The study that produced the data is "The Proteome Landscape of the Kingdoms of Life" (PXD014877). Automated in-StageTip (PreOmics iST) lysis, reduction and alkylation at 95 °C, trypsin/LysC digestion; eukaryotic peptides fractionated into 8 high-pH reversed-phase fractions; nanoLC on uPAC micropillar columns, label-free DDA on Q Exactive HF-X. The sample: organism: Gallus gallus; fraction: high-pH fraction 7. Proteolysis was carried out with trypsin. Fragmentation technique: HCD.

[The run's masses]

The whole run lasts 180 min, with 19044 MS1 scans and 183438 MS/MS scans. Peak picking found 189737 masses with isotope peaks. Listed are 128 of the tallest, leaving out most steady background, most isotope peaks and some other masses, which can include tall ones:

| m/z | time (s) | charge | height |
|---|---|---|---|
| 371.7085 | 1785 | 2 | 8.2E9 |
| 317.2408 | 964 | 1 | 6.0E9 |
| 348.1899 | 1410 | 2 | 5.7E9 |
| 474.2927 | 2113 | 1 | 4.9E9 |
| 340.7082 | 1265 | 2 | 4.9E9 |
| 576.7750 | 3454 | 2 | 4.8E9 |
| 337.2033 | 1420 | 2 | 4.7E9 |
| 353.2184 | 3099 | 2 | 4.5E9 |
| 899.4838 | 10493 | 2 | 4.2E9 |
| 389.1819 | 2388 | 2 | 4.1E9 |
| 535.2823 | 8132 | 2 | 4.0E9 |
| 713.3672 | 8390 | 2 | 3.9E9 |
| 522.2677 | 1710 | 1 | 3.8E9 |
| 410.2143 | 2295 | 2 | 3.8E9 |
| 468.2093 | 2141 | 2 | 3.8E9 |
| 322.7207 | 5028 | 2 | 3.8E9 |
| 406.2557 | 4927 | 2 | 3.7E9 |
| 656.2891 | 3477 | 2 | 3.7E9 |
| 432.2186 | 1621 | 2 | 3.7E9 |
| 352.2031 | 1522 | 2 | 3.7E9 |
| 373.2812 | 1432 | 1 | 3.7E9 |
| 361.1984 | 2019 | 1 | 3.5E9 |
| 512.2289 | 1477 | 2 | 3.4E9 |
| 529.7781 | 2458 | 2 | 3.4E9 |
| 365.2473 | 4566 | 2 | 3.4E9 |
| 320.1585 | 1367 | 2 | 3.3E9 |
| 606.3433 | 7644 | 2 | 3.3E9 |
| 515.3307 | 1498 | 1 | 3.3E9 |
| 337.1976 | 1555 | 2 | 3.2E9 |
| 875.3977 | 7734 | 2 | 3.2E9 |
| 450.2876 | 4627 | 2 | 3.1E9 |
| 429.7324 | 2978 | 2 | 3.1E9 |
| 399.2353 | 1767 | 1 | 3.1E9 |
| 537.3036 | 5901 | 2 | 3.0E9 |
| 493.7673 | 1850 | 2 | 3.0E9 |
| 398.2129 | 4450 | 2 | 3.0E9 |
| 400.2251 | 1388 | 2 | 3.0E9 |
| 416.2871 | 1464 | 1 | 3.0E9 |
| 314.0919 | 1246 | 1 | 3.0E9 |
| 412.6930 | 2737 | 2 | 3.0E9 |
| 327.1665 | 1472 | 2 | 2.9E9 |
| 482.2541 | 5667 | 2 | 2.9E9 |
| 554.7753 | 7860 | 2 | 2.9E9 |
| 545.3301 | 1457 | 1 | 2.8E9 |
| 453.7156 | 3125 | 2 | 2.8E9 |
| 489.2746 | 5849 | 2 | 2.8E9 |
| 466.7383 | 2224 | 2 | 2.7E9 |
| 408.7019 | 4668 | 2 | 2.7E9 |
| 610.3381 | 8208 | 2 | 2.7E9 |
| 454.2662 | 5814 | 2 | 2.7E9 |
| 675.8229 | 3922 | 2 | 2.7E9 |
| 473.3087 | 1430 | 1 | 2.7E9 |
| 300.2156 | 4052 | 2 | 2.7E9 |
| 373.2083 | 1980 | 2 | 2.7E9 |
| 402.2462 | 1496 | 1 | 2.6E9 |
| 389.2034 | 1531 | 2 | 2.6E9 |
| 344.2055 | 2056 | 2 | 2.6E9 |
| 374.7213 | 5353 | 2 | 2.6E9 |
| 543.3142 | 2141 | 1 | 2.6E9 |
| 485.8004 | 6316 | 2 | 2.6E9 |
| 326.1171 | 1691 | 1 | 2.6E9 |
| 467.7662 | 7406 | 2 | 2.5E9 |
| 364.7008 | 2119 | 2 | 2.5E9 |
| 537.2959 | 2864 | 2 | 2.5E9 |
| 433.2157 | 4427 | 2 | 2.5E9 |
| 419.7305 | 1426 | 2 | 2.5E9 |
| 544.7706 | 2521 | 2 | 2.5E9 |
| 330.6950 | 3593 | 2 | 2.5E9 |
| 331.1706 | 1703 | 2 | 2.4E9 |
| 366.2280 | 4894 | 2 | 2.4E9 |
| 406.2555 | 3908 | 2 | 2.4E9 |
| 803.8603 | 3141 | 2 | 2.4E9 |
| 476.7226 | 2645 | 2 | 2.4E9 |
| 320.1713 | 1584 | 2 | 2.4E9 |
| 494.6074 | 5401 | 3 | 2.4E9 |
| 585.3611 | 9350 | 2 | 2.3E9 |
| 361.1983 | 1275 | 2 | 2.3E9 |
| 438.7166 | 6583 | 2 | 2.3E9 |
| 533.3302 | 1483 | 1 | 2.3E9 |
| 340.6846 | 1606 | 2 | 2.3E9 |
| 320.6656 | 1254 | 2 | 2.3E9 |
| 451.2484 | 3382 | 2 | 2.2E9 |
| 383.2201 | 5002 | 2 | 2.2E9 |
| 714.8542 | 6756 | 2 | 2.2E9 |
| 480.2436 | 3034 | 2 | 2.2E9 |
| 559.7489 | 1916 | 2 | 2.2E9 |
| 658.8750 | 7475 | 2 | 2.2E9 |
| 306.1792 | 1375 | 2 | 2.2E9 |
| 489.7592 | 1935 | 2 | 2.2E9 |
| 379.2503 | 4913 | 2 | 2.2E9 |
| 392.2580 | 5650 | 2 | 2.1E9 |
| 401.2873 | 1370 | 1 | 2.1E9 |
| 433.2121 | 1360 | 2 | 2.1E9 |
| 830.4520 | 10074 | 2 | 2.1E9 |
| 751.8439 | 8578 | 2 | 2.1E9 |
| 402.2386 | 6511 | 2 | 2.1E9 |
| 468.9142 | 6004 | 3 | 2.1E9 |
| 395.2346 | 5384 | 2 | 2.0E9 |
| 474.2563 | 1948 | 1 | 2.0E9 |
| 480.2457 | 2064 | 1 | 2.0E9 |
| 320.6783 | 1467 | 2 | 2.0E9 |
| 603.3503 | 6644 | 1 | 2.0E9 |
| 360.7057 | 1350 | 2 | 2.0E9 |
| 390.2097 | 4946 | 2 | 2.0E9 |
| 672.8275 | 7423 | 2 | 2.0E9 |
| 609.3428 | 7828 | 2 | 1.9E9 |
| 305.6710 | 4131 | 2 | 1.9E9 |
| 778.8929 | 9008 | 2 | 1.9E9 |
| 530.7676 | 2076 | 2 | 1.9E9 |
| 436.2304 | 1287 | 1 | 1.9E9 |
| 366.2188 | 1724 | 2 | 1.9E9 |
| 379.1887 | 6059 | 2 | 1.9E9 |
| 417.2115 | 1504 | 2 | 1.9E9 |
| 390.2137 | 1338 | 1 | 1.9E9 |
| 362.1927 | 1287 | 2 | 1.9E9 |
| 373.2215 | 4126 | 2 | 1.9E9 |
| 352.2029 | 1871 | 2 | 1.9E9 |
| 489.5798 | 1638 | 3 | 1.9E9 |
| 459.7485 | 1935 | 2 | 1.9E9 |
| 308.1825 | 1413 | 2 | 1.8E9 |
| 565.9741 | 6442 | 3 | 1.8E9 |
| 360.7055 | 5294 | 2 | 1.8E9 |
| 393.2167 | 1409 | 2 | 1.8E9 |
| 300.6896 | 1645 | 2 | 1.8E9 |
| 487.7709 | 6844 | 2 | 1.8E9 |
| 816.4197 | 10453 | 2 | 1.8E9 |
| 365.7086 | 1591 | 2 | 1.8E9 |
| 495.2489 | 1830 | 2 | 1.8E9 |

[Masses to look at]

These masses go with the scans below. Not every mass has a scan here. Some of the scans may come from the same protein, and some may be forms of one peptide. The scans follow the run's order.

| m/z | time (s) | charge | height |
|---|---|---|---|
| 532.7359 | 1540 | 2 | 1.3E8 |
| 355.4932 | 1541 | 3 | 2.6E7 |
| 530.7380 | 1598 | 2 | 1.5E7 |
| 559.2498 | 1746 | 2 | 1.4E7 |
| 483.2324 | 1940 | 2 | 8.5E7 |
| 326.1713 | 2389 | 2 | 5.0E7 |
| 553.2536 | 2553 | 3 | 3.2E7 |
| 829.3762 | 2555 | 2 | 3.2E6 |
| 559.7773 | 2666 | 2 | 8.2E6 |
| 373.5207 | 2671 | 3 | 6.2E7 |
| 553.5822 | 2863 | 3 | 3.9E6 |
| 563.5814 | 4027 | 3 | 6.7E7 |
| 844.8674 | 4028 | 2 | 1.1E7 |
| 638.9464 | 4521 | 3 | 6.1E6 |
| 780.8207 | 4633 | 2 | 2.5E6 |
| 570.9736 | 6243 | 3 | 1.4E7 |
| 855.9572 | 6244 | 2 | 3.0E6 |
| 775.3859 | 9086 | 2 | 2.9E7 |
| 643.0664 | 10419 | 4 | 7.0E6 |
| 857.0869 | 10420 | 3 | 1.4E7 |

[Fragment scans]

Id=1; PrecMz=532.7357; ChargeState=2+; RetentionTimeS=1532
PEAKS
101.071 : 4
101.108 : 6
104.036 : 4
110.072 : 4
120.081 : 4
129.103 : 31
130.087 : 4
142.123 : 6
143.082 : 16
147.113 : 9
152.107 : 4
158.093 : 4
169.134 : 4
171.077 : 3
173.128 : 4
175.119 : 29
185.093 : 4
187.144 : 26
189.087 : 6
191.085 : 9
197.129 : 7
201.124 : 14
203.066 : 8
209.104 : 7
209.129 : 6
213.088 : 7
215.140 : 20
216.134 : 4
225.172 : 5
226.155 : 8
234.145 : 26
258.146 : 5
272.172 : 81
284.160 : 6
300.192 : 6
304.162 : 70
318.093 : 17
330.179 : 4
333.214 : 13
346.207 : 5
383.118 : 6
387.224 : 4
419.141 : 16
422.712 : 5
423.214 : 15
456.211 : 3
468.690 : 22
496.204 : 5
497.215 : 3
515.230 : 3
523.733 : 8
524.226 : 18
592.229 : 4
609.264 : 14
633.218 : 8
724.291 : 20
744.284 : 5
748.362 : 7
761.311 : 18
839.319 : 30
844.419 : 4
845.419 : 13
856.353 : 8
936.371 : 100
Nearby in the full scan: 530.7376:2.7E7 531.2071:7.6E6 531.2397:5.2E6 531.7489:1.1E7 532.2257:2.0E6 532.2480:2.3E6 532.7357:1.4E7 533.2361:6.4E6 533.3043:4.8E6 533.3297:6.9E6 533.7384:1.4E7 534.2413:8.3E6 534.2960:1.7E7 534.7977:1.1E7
Interpretation: KPDDW(+3.99)DER
Match confidence: good
Next best: none close
Ion assignments: 101.108 a1 | 158.093 y1-NH3 | 175.119 y1 | 185.093 internal PD-CO | 209.129 b2-NH3 | 213.088 internal PD | 226.155 b2 | 304.162 y2 | 456.211 b4 | 468.690 y7++ | 523.733 prec-H2O++ | 524.226 prec-NH3++ | 609.264 y4 | 633.218 internal PDDW(+3.99)D | 724.291 y5 | 744.284 b6-NH3 | 761.311 b6 | 839.319 y6 | 936.371 y7

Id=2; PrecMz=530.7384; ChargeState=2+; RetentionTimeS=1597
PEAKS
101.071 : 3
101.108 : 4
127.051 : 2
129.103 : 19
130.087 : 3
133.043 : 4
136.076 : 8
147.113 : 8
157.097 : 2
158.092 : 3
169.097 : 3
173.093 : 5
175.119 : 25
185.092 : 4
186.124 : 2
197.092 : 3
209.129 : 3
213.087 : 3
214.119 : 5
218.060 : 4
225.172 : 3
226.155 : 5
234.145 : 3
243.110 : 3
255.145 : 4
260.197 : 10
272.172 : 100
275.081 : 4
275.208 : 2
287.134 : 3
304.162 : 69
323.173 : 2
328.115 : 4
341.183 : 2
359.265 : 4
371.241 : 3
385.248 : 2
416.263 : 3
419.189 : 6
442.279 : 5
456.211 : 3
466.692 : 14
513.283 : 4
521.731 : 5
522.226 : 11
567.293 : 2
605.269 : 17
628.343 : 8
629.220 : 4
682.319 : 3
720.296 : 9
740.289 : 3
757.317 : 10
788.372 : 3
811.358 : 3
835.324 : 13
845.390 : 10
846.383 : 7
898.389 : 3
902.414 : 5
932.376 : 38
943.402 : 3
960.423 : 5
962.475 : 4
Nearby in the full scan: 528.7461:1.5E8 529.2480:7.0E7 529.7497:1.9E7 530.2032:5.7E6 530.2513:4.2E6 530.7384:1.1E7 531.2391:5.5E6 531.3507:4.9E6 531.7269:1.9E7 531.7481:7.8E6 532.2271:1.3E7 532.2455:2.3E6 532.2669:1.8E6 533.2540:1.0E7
Relative to scan 1, the neutral mass is about 3.99 Da lighter. Recurring here: scan 1's b2, b4, y1 and y2. Shifted by that mass: scan 1's b6 to 757.317, y4 to 605.269, y5 to 720.296, y6 to 835.324, y7 to 932.376.
Interpretation: KPDDWDER
Match confidence: firm
Next best: none close
Ion assignments: 101.108 a1 | 158.092 y1-NH3 | 175.119 y1 | 185.092 internal PD-CO | 209.129 b2-NH3 | 213.087 internal PD | 226.155 b2 | 287.134 y2-NH3 | 304.162 y2 | 323.173 b3-H2O | 328.115 internal PDD | 341.183 b3 | 419.189 y3 | 456.211 b4 | 466.692 y7++ | 521.731 prec-H2O++ | 522.226 prec-NH3++ | 605.269 y4 | 629.220 internal PDDWD | 720.296 y5 | 740.289 b6-NH3 | 757.317 b6 | 835.324 y6 | 932.376 y7

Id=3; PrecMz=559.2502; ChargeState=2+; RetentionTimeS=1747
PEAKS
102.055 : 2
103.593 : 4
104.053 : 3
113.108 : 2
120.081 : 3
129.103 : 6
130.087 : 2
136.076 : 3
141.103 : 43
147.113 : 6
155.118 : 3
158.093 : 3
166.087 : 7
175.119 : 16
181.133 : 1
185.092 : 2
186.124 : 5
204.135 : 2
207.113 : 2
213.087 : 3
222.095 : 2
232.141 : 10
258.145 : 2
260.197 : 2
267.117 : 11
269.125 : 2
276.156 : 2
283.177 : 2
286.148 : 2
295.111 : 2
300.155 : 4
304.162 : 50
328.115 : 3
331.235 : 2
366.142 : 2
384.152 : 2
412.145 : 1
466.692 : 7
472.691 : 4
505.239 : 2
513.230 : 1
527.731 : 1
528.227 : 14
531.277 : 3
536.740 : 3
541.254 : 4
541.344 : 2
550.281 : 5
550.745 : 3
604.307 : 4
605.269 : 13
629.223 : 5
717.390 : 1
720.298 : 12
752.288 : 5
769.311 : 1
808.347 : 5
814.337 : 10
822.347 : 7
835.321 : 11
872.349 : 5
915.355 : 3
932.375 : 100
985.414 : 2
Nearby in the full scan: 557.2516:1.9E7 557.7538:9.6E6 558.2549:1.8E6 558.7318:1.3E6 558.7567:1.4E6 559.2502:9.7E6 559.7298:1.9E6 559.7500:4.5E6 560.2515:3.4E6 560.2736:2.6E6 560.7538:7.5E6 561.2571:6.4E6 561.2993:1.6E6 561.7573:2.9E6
Against scan 2, the neutral mass is about 57.02 Da heavier. Recurring here: scan 2's y1, y2, y4, y5, y6, y7 and y7++. Moved by the same mass: scan 2's b2 to 283.177, b4 to 513.230, b6 to 814.337.
Interpretation: K(+57.02)PDDWDER
Match confidence: good
Next best: none close
Ion assignments: 102.055 imm. E | 158.093 y1-NH3 | 175.119 y1 | 185.092 internal PD-CO | 213.087 internal PD | 283.177 b2 | 286.148 y2-H2O | 304.162 y2 | 328.115 internal PDD | 466.692 y7++ | 513.230 b4 | 605.269 y4 | 629.223 internal PDDWD | 720.298 y5 | 814.337 b6 | 835.321 y6 | 915.355 y7-NH3 | 932.375 y7

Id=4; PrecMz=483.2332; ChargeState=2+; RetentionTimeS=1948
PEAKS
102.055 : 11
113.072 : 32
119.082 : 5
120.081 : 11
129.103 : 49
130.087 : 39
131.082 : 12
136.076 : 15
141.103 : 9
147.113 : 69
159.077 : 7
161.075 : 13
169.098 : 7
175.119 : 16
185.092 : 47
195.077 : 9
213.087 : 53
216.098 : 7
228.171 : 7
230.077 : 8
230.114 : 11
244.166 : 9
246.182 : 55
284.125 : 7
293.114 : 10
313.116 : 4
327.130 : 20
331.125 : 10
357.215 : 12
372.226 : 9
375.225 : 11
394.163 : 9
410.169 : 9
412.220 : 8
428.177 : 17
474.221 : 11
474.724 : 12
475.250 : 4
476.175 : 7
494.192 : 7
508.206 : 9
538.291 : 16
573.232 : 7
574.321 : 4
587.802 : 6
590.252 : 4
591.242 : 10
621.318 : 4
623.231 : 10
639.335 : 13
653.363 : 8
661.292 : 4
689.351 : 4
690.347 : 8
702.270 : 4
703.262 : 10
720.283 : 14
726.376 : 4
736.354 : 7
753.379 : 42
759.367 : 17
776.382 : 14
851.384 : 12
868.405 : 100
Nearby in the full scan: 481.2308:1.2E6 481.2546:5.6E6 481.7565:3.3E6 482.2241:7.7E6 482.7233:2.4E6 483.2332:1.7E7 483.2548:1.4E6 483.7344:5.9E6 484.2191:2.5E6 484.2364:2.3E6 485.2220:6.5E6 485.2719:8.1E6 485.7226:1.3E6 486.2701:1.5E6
Interpretation: PDNTYEVK
Match confidence: firm
Next best: none close
Ion assignments: 102.055 imm. E | 129.103 y1-H2O | 130.087 y1-NH3 | 136.076 imm. Y | 147.113 y1 | 185.092 a2 | 195.077 b2-H2O | 213.087 b2 | 216.098 internal NT | 228.171 y2-H2O | 230.077 internal DN | 246.182 y2 | 293.114 internal YE | 313.116 internal DNT-H2O | 327.130 b3 | 331.125 internal DNT | 357.215 y3-H2O | 375.225 y3 | 394.163 internal TYE | 410.169 b4-H2O | 428.177 b4 | 474.724 prec-NH3++ | 494.192 internal DNTY | 508.206 internal NTYE | 538.291 y4 | 573.232 b5-H2O | 591.242 b5 | 639.335 y5 | 702.270 b6-H2O | 703.262 b6-NH3 | 720.283 b6 | 736.354 y6-NH3 | 753.379 y6 | 851.384 y7-NH3 | 868.405 y7

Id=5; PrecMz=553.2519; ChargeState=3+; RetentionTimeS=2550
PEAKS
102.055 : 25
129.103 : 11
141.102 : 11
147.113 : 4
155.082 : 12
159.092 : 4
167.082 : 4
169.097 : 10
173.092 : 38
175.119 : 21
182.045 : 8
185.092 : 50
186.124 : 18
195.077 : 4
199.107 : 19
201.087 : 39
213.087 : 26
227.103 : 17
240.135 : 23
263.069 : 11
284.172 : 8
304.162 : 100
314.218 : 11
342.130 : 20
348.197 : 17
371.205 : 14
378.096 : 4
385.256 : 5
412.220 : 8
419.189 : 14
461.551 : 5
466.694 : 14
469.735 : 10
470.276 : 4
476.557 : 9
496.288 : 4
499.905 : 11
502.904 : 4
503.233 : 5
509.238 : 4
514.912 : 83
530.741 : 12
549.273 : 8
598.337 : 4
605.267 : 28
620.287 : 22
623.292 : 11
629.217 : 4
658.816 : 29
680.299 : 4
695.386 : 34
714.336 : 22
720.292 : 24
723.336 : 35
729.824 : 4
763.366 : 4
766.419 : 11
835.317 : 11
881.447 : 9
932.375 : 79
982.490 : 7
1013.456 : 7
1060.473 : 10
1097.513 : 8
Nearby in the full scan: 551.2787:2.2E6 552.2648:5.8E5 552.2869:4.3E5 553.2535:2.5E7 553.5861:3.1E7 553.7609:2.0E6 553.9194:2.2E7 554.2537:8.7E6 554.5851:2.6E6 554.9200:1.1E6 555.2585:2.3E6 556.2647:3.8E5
Against scan 3, the neutral mass is about 540.25 Da heavier. Recurring here: that scan's y1, y2, y4, y5, y6, y7 and y7++.
Interpretation: DPEAK(+57.02)KPDDWDER
Match confidence: good
Next best: none close
Ion assignments: 102.055 imm. E | 159.092 imm. W | 173.092 internal EA-CO | 175.119 y1 | 185.092 a2 | 195.077 b2-H2O | 199.107 internal PE-CO | 201.087 internal EA | 213.087 b2 | 227.103 internal PE | 304.162 y2 | 314.218 internal K(+57.02)K | 342.130 b3 | 385.256 internal AK(+57.02)K | 412.220 b7++ | 419.189 y3 | 466.694 y7++ | 469.735 b8++ | 514.912 y12+++ | 530.741 y8++ | 605.267 y4 | 620.287 b10++ | 623.292 y9++ | 629.217 internal PDDWD | 658.816 y10++ | 714.336 y11-H2O++ | 720.292 y5 | 723.336 y11++ | 835.317 y6 | 932.375 y7 | 1060.473 y8

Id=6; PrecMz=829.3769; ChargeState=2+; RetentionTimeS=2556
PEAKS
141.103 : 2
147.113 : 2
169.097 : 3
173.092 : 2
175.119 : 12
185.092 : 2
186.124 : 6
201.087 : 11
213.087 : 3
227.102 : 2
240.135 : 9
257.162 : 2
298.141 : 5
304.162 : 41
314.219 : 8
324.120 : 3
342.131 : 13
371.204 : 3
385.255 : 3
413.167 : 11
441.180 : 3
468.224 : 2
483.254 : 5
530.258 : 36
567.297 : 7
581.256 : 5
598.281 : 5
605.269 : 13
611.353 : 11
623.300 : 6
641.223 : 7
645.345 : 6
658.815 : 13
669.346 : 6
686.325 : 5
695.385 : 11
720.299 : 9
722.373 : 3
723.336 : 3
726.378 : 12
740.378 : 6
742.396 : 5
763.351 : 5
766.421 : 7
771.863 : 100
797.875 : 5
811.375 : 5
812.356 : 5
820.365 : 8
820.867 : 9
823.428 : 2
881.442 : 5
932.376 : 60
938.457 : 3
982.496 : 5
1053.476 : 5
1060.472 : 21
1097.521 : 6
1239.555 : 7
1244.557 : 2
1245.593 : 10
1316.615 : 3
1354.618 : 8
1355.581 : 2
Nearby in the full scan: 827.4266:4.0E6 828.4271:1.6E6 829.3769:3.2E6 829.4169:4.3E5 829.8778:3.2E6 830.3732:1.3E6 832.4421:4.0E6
Same neutral mass as scan 5, at another charge and at about the same time. Recurring here: scan 5's y2, y4, y5, y7, y8, y9++, y10++ and y11++.
Interpretation: DPEAK(+57.02)KPDDWDER
Match confidence: good
Next best: none close
Ion assignments: 173.092 internal EA-CO | 175.119 y1 | 185.092 a2 | 201.087 internal EA | 213.087 b2 | 227.102 internal PE | 257.162 internal AK(+57.02) | 298.141 internal PEA | 304.162 y2 | 314.219 internal K(+57.02)K | 324.120 b3-H2O | 342.131 b3 | 385.255 internal AK(+57.02)K | 413.167 b4 | 483.254 internal PEAK(+57.02) | 581.256 b5-NH3 | 598.281 b5 | 605.269 y4 | 611.353 internal PEAK(+57.02)K | 623.300 y9++ | 658.815 y10++ | 720.299 y5 | 723.336 y11++ | 726.378 b6 | 763.351 y12-NH3++ | 771.863 y12++ | 820.365 prec-H2O++ | 820.867 prec-NH3++ | 823.428 b7 | 932.376 y7 | 938.457 b8 | 1053.476 b9 | 1060.472 y8 | 1239.555 b10 | 1245.593 y9 | 1316.615 y10

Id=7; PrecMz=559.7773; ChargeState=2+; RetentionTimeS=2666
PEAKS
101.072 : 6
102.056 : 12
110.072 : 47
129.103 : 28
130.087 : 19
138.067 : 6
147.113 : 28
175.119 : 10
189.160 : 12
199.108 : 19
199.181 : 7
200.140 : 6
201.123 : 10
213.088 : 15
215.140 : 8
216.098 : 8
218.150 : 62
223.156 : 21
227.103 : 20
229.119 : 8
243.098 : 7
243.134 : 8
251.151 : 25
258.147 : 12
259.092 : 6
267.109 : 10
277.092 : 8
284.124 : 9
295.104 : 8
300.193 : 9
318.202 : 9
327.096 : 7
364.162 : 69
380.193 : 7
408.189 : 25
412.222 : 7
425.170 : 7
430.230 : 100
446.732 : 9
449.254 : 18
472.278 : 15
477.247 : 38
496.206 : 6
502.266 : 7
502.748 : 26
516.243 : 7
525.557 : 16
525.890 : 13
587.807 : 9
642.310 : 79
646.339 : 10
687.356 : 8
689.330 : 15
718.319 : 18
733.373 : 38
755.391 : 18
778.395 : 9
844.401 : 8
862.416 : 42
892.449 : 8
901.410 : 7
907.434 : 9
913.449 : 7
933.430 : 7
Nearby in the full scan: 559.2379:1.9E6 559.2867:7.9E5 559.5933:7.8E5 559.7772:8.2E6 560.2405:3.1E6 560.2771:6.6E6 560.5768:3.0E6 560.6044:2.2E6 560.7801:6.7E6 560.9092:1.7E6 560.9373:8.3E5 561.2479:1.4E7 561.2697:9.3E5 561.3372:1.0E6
Interpretation: PEHIPDPDAK
Match confidence: firm
Next best: none close
Ion assignments: 102.056 imm. E | 110.072 imm. H | 129.103 y1-H2O | 130.087 y1-NH3 | 147.113 y1 | 199.108 a2 | 200.140 y2-H2O | 201.123 y2-NH3 | 213.088 internal PD | 218.150 y2 | 223.156 internal HI-CO | 227.103 b2 | 251.151 internal HI | 267.109 internal EH | 284.124 internal PDA | 364.162 b3 | 380.193 internal EHI | 412.222 y4-H2O | 425.170 internal PDPD | 430.230 y4 | 446.732 y8++ | 449.254 a4 | 477.247 b4 | 496.206 internal PDPDA | 642.310 y6 | 689.330 b6 | 755.391 y7 | 892.449 y8 | 901.410 b8

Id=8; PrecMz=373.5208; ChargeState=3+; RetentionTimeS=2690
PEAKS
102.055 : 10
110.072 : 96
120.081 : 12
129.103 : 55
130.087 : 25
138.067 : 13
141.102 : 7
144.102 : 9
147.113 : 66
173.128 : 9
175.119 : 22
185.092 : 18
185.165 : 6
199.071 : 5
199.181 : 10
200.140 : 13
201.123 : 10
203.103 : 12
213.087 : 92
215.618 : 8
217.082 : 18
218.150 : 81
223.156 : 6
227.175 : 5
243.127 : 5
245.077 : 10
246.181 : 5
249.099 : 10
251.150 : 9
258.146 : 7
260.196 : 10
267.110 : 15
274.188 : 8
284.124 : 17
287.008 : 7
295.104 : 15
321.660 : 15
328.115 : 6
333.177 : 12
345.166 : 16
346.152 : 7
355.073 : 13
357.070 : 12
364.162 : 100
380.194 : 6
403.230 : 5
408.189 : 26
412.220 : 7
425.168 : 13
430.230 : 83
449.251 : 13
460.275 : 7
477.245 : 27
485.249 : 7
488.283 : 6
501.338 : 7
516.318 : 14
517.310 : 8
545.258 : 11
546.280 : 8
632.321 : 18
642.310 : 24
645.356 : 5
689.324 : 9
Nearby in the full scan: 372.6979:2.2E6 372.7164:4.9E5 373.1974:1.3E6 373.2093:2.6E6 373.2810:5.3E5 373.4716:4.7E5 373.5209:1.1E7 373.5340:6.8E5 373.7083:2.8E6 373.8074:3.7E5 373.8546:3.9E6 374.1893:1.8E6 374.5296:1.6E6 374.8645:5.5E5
The same neutral mass as scan 7, in a different charge state and at about the same time. Shared peaks include that scan's b3, b4, b6, y1, y2, y4 and y6.
Interpretation: PEHIPDPDAK
Match confidence: firm
Next best: none close
Ion assignments: 102.055 imm. E | 110.072 imm. H | 129.103 y1-H2O | 130.087 y1-NH3 | 147.113 y1 | 185.092 internal PD-CO | 200.140 y2-H2O | 201.123 y2-NH3 | 213.087 internal PD | 215.618 y4++ | 218.150 y2 | 223.156 internal HI-CO | 249.099 internal EH-H2O | 251.150 internal HI | 267.110 internal EH | 284.124 internal PDA | 321.660 y6++ | 328.115 internal DPD | 333.177 y3 | 345.166 b6++ | 346.152 b3-H2O | 364.162 b3 | 380.194 internal EHI | 412.220 y4-H2O | 425.168 internal PDPD | 430.230 y4 | 449.251 a4 | 477.245 b4 | 545.258 y5 | 642.310 y6 | 689.324 b6

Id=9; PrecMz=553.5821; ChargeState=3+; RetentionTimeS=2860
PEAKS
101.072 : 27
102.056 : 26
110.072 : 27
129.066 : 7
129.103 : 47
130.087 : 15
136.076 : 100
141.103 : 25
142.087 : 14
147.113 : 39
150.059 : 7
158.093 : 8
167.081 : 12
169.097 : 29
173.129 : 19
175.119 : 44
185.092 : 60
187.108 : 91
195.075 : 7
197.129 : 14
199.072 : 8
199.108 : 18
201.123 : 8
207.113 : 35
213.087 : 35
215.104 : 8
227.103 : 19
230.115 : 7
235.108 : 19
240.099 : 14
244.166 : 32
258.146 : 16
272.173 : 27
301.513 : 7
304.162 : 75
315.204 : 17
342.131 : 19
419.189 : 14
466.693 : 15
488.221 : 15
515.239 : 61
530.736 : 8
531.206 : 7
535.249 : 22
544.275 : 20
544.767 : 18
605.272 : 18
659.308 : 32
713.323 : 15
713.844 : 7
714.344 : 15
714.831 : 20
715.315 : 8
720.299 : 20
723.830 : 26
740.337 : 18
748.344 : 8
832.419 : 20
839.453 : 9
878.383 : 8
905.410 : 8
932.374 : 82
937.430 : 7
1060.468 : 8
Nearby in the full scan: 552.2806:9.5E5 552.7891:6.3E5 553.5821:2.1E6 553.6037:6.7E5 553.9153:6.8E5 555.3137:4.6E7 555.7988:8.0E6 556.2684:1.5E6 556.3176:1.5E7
Relative to scan 6, this peptide measures about 0.99 Da heavier. Recurring here: that scan's b2, b3, y1, y2, y4, y5, y7 and y8. Moved by the same mass, divided by the ion's charge: scan 6's y10++ to 659.308, y11++ to 723.830.
Interpretation: DPEAK(+58.01)KPDDWDER
Match confidence: fair
Next best: none close
Ion assignments: 102.056 imm. E | 158.093 y1-NH3 | 175.119 y1 | 185.092 a2 | 195.075 b2-H2O | 213.087 b2 | 304.162 y2 | 342.131 b3 | 419.189 y3 | 466.693 y7++ | 515.239 y12+++ | 530.736 y8++ | 605.272 y4 | 659.308 y10++ | 714.831 y11-H2O++ | 715.315 y11-NH3++ | 720.299 y5 | 723.830 y11++ | 932.374 y7 | 1060.468 y8

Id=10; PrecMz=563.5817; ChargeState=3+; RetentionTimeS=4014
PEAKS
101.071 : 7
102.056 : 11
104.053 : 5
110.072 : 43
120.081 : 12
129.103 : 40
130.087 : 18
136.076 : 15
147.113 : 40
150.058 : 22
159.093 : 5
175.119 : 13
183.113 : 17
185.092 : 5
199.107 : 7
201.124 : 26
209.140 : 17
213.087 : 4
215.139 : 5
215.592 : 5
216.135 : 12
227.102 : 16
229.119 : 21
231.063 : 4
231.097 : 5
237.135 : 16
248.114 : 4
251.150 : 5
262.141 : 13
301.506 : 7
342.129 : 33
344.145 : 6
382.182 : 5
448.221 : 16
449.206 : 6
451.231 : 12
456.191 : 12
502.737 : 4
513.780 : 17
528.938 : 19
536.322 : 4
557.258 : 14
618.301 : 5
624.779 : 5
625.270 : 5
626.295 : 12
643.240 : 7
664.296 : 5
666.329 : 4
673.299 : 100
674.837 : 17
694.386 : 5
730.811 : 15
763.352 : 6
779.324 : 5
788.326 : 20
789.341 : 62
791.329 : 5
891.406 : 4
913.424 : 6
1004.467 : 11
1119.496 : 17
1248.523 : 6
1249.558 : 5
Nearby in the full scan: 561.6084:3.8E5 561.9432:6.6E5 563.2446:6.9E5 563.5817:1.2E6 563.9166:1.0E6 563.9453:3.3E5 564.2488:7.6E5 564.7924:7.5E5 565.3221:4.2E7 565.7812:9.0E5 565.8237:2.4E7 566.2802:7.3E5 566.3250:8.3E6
Interpretation: IDDPEDSKPEDWDK
Match confidence: firm
Next best: none close
Ion assignments: 102.056 imm. E | 129.103 y1-H2O | 130.087 y1-NH3 | 147.113 y1 | 159.093 imm. W | 185.092 internal DP-CO | 199.107 internal PE-CO | 201.124 a2 | 213.087 internal DP | 216.135 internal SK | 227.102 internal PE | 229.119 b2 | 231.063 internal DD | 262.141 y2 | 342.129 internal DPE | 344.145 b3 | 448.221 y3 | 502.737 y8++ | 557.258 internal PEDSK | 624.779 y10++ | 643.240 internal PEDWD | 664.296 y11-H2O++ | 673.299 y11++ | 730.811 y12++ | 779.324 y13-H2O++ | 788.326 y13++ | 789.341 y6 | 1004.467 y8 | 1119.496 y9 | 1248.523 y10

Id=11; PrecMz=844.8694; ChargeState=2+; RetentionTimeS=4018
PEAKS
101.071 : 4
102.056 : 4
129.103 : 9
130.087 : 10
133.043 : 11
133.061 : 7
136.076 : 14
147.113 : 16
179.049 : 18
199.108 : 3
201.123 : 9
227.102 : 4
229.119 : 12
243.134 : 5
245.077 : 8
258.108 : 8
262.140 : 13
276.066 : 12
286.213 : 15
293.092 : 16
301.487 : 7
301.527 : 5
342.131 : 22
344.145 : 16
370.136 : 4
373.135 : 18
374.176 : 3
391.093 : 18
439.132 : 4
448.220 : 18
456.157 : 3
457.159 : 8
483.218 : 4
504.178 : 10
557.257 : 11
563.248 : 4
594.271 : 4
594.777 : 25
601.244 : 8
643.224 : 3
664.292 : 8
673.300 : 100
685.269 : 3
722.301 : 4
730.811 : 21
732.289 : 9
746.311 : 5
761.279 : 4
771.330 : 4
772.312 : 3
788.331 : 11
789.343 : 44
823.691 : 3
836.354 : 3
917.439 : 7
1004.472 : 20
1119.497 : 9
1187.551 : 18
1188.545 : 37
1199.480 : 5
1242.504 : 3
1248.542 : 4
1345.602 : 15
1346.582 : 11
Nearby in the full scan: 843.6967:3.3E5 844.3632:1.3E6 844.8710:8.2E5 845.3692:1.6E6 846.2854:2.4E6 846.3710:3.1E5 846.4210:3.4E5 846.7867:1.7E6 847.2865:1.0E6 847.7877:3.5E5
The same neutral mass as scan 10, at another charge and at about the same time. The peaks in common include scan 10's y3, y6, y8, y9, y10, y11++, y12++ and y13++.
Interpretation: IDDPEDSKPEDWDK
Match confidence: firm
Next best: none close
Ion assignments: 102.056 imm. E | 129.103 y1-H2O | 130.087 y1-NH3 | 147.113 y1 | 199.108 internal PE-CO | 201.123 a2 | 227.102 internal PE | 229.119 b2 | 245.077 internal ED | 262.140 y2 | 342.131 internal DPE | 344.145 b3 | 448.220 y3 | 457.159 internal DDPE | 557.257 internal PEDSK | 563.248 y4 | 664.292 y11-H2O++ | 673.300 y11++ | 685.269 b6 | 722.301 y12-NH3++ | 730.811 y12++ | 771.330 y6-H2O | 788.331 y13++ | 789.343 y6 | 836.354 prec-NH3++ | 917.439 y7 | 1004.472 y8 | 1119.497 y9 | 1248.542 y10 | 1345.602 y11

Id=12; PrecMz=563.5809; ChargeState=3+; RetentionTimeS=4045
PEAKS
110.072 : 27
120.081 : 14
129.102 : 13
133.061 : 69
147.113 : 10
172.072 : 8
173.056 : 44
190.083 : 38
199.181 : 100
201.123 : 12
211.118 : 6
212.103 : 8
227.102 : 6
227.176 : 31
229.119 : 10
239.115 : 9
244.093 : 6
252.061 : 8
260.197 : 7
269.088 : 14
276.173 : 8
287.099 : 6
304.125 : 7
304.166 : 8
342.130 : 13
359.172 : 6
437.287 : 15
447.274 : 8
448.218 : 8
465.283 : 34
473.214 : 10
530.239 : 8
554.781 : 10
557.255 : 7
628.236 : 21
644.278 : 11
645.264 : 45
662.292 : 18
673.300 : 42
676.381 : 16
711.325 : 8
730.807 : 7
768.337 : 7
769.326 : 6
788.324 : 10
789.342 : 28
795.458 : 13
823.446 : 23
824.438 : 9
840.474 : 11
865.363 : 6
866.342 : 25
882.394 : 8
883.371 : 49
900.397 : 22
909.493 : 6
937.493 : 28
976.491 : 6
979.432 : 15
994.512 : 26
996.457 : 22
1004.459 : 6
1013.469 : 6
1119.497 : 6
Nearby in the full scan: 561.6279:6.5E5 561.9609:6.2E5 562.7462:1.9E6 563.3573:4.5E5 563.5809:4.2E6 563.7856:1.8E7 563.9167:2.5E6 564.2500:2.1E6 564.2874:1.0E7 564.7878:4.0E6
Same precursor as scan 10. Shared peaks include scan 10's y1, y3, y6, y8, y9, y11++, y12++ and y13++.
Interpretation: IDDPEDSKPEDWDK
Match confidence: firm
Next best: none close
Ion assignments: 129.102 y1-H2O | 147.113 y1 | 201.123 a2 | 229.119 b2 | 342.130 internal DPE | 448.218 y3 | 557.255 internal PEDSK | 673.300 y11++ | 730.807 y12++ | 788.324 y13++ | 789.342 y6 | 882.394 b8-H2O | 883.371 b8-NH3 | 900.397 b8 | 979.432 b9-H2O | 1004.459 y8 | 1119.497 y9

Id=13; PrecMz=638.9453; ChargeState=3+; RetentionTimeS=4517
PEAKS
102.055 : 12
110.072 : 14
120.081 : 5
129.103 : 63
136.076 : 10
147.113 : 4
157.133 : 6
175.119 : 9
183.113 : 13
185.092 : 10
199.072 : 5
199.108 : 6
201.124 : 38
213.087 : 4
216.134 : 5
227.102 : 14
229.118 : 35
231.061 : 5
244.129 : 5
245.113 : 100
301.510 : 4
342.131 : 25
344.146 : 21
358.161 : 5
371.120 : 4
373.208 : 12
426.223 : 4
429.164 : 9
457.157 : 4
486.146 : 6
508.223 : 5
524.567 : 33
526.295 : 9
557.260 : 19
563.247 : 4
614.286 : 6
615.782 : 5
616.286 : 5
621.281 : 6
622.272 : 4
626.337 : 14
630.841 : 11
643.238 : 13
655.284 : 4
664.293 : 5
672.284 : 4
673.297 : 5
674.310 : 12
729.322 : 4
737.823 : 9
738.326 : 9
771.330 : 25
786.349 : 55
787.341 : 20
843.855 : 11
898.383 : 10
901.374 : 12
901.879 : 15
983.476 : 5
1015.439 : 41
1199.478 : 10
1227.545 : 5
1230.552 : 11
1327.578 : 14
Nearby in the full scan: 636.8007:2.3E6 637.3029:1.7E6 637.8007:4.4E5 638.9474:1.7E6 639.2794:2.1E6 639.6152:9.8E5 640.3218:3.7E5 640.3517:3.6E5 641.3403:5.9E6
Relative to scan 11, this peptide measures about 226.09 Da heavier. Shared peaks include that scan's b2 and b3. Moved by the same mass, divided by the ion's charge: that scan's y1 to 373.208 (y3 here), y3 to 674.310 (y5 here), y6 to 1015.439 (y8 here), y8 to 1230.552 (y10 here), y11++ to 786.349 (y13++ here).
Interpretation: IDDPEDSKPEDWDKPE
Match confidence: firm
Next best: none close
Ion assignments: 102.055 imm. E | 185.092 internal DP-CO | 201.124 a2 | 213.087 internal DP | 216.134 internal SK | 227.102 y2-H2O | 229.118 b2 | 231.061 internal DD | 244.129 internal DK | 245.113 y2 | 342.131 internal DPE | 344.146 b3 | 373.208 y3 | 429.164 internal PEDS | 457.157 internal DDPE | 508.223 y8++ | 524.567 y13+++ | 557.260 internal PEDSK | 615.782 y10++ | 616.286 y10++ M+1 | 643.238 internal PEDWD | 664.293 y11-H2O++ | 673.297 y11++ | 674.310 y5 | 737.823 y12++ | 738.326 y12++ M+1 | 771.330 y6-H2O | 786.349 y13++ | 843.855 y14++ | 901.374 y15++ | 901.879 y15++ M+1 | 1015.439 y8 | 1230.552 y10 | 1327.578 y11-H2O

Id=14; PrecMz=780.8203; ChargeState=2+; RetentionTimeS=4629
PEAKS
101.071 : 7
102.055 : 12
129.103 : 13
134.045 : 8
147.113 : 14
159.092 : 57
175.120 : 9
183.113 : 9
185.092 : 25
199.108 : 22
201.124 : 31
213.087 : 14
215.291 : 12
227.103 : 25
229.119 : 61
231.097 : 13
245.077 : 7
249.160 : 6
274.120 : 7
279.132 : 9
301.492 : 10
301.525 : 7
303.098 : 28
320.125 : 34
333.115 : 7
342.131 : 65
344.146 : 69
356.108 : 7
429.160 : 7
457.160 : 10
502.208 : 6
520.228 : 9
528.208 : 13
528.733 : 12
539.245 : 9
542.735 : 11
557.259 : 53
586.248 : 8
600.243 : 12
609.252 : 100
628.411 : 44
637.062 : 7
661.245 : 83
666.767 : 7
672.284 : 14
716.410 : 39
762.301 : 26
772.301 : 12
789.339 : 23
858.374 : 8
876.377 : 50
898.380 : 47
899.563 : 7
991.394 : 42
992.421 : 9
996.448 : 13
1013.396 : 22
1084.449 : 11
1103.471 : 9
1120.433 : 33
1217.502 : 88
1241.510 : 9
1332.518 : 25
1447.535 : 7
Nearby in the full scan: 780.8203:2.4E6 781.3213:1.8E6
Compared with scan 12, this peptide measures about 128.09 Da lighter. Shared peaks include that scan's b2. Shifted by that mass: that scan's b8 to 772.301 (b7 here), y3 to 320.125 (y2 here), y6 to 661.245 (y5 here), y8 to 876.377 (y7 here), y9 to 991.394 (y8 here).
Interpretation: IDDPEDSKPEDWD
Match confidence: firm
Next best: none close
Ion assignments: 102.055 imm. E | 134.045 y1 | 159.092 imm. W | 185.092 internal DP-CO | 199.108 internal PE-CO | 201.124 a2 | 213.087 internal DP | 227.103 internal PE | 229.119 b2 | 245.077 internal ED | 320.125 y2 | 342.131 internal DPE | 344.146 b3 | 429.160 internal PEDS | 457.160 internal DDPE | 528.208 internal PEDW | 557.259 internal PEDSK | 600.243 y10-H2O++ | 609.252 y10++ | 661.245 y5 | 666.767 y11++ | 772.301 b7 | 789.339 y6 | 858.374 y7-H2O | 876.377 y7 | 991.394 y8 | 1120.433 y9 | 1217.502 y10 | 1241.510 b11 | 1332.518 y11 | 1447.535 y12

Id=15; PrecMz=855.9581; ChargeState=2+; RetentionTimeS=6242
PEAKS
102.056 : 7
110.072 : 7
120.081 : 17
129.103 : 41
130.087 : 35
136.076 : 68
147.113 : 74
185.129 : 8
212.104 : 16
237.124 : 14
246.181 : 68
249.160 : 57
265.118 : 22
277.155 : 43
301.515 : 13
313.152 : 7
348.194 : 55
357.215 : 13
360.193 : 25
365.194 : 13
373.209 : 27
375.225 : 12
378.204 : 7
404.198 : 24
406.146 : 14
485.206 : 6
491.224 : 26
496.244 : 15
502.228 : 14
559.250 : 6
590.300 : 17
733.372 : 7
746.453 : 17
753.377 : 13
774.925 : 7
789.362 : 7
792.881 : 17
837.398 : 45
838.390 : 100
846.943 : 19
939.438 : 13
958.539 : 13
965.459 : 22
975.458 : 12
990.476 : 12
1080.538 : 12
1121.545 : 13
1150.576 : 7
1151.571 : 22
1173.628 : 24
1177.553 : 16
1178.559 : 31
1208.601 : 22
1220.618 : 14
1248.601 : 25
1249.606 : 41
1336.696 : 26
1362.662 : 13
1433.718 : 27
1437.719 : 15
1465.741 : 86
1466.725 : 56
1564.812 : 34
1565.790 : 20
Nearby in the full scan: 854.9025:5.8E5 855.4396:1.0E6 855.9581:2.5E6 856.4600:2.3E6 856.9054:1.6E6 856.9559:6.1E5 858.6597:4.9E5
Compared with scan 4, this peptide measures about 745.45 Da heavier. The peaks in common include scan 4's y1, y2, y3 and y6. Shifted by that mass: that scan's b2 to 958.539 (b8 here), b4 to 1173.628 (b10 here), b5 to 1336.696 (b11 here), b6 to 1465.741 (b12 here).
Interpretation: YTLIVRPDNTYEVK
Match confidence: firm
Next best: none close
Ion assignments: 102.056 imm. E | 129.103 y1-H2O | 130.087 y1-NH3 | 136.076 imm. Y | 147.113 y1 | 237.124 a2 | 246.181 y2 | 265.118 b2 | 357.215 y3-H2O | 360.193 b3-H2O | 375.225 y3 | 378.204 b3 | 733.372 b12++ | 746.453 b6 | 753.377 y6 | 846.943 prec-H2O++ | 958.539 b8 | 965.459 y8 | 1121.545 y9 | 1173.628 b10 | 1220.618 y10 | 1336.696 b11 | 1465.741 b12 | 1564.812 b13

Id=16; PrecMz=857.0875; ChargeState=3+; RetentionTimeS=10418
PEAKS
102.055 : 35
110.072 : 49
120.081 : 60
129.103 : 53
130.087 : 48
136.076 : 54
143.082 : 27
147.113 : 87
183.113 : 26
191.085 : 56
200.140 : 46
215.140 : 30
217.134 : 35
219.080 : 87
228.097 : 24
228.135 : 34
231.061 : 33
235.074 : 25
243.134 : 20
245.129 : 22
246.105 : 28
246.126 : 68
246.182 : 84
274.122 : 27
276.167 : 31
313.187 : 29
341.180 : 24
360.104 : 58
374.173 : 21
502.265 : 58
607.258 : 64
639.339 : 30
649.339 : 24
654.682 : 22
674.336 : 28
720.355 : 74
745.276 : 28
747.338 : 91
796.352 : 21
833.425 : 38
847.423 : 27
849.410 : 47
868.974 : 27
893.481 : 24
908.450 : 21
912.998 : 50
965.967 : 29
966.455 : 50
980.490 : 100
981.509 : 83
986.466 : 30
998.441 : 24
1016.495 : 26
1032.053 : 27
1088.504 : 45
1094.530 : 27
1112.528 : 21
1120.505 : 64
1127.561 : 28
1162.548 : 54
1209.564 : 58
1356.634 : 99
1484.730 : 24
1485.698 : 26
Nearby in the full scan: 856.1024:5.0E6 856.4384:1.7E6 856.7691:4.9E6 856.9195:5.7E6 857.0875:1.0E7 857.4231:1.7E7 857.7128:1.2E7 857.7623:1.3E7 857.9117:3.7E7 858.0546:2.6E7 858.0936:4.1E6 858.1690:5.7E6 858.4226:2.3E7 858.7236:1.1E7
Against scan 15, the neutral mass is about 858.34 Da heavier. The peaks in common include scan 15's y1 and y2. Shifted by that mass, divided by the ion's charge: scan 15's b12++ to 1162.548 (b19++ here).
Interpretation: DDEFTHLYTLIVRPDN(+0.98)TYEVK
Match confidence: firm
Next best: none close
Ion assignments: 102.055 imm. E | 110.072 imm. H | 120.081 imm. F | 129.103 y1-H2O | 130.087 y1-NH3 | 136.076 imm. Y | 147.113 y1 | 231.061 b2 | 246.182 y2 | 360.104 b3 | 639.339 y5 | 745.276 b6 | 908.450 b15++ | 912.998 y15++ | 965.967 b16++ | 966.455 y8 | 981.509 y16++ | 1016.495 b17++ | 1032.053 y17++ | 1162.548 b19++

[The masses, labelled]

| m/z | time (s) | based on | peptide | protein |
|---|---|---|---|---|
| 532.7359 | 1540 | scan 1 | KPDDW(+3.99)DER | Calreticulin (Q6EE32) |
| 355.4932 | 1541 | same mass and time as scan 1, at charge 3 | KPDDW(+3.99)DER | Calreticulin (Q6EE32) |
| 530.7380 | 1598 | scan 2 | KPDDWDER | Calreticulin (Q6EE32) |
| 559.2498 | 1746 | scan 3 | K(+57.02)PDDWDER | Calreticulin (Q6EE32) |
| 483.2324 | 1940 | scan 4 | PDNTYEVK | Calreticulin (Q6EE32) |
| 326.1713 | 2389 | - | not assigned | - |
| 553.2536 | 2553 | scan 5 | DPEAK(+57.02)KPDDWDER | Calreticulin (Q6EE32) |
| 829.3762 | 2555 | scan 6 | DPEAK(+57.02)KPDDWDER | Calreticulin (Q6EE32) |
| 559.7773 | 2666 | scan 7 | PEHIPDPDAK | Calreticulin (Q6EE32) (or a close relative) |
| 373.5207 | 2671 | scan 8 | PEHIPDPDAK | Calreticulin (Q6EE32) (or a close relative) |
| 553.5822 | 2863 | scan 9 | DPEAK(+58.01)KPDDWDER (uncertain) | Calreticulin (Q6EE32), if the peptide is right |
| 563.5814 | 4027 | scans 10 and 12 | IDDPEDSKPEDWDK | Calreticulin (Q6EE32) |
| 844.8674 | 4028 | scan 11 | IDDPEDSKPEDWDK | Calreticulin (Q6EE32) |
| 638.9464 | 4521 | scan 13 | IDDPEDSKPEDWDKPE | Calreticulin (Q6EE32) |
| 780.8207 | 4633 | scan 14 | IDDPEDSKPEDWD | Calreticulin (Q6EE32) |
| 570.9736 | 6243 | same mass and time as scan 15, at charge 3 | YTLIVRPDNTYEVK | Calreticulin (Q6EE32) |
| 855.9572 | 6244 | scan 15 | YTLIVRPDNTYEVK | Calreticulin (Q6EE32) |
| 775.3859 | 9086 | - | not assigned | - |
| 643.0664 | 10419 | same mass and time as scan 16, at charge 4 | DDEFTHLYTLIVRPDN(+0.98)TYEVK | Calreticulin (Q6EE32) |
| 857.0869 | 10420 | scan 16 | DDEFTHLYTLIVRPDN(+0.98)TYEVK | Calreticulin (Q6EE32) |

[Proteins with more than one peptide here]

- Scans 1, 2, 3, 4, 5, 6, 7, 8, 10, 11, 12, 13, 14, 15 and 16: 9 peptides of Calreticulin (Q6EE32). These scans cover residues 167-187, 212-224 and 227-250 of its 404 residues. 1 of the peptides could also come from a close relative. Scan 9 may belong here too.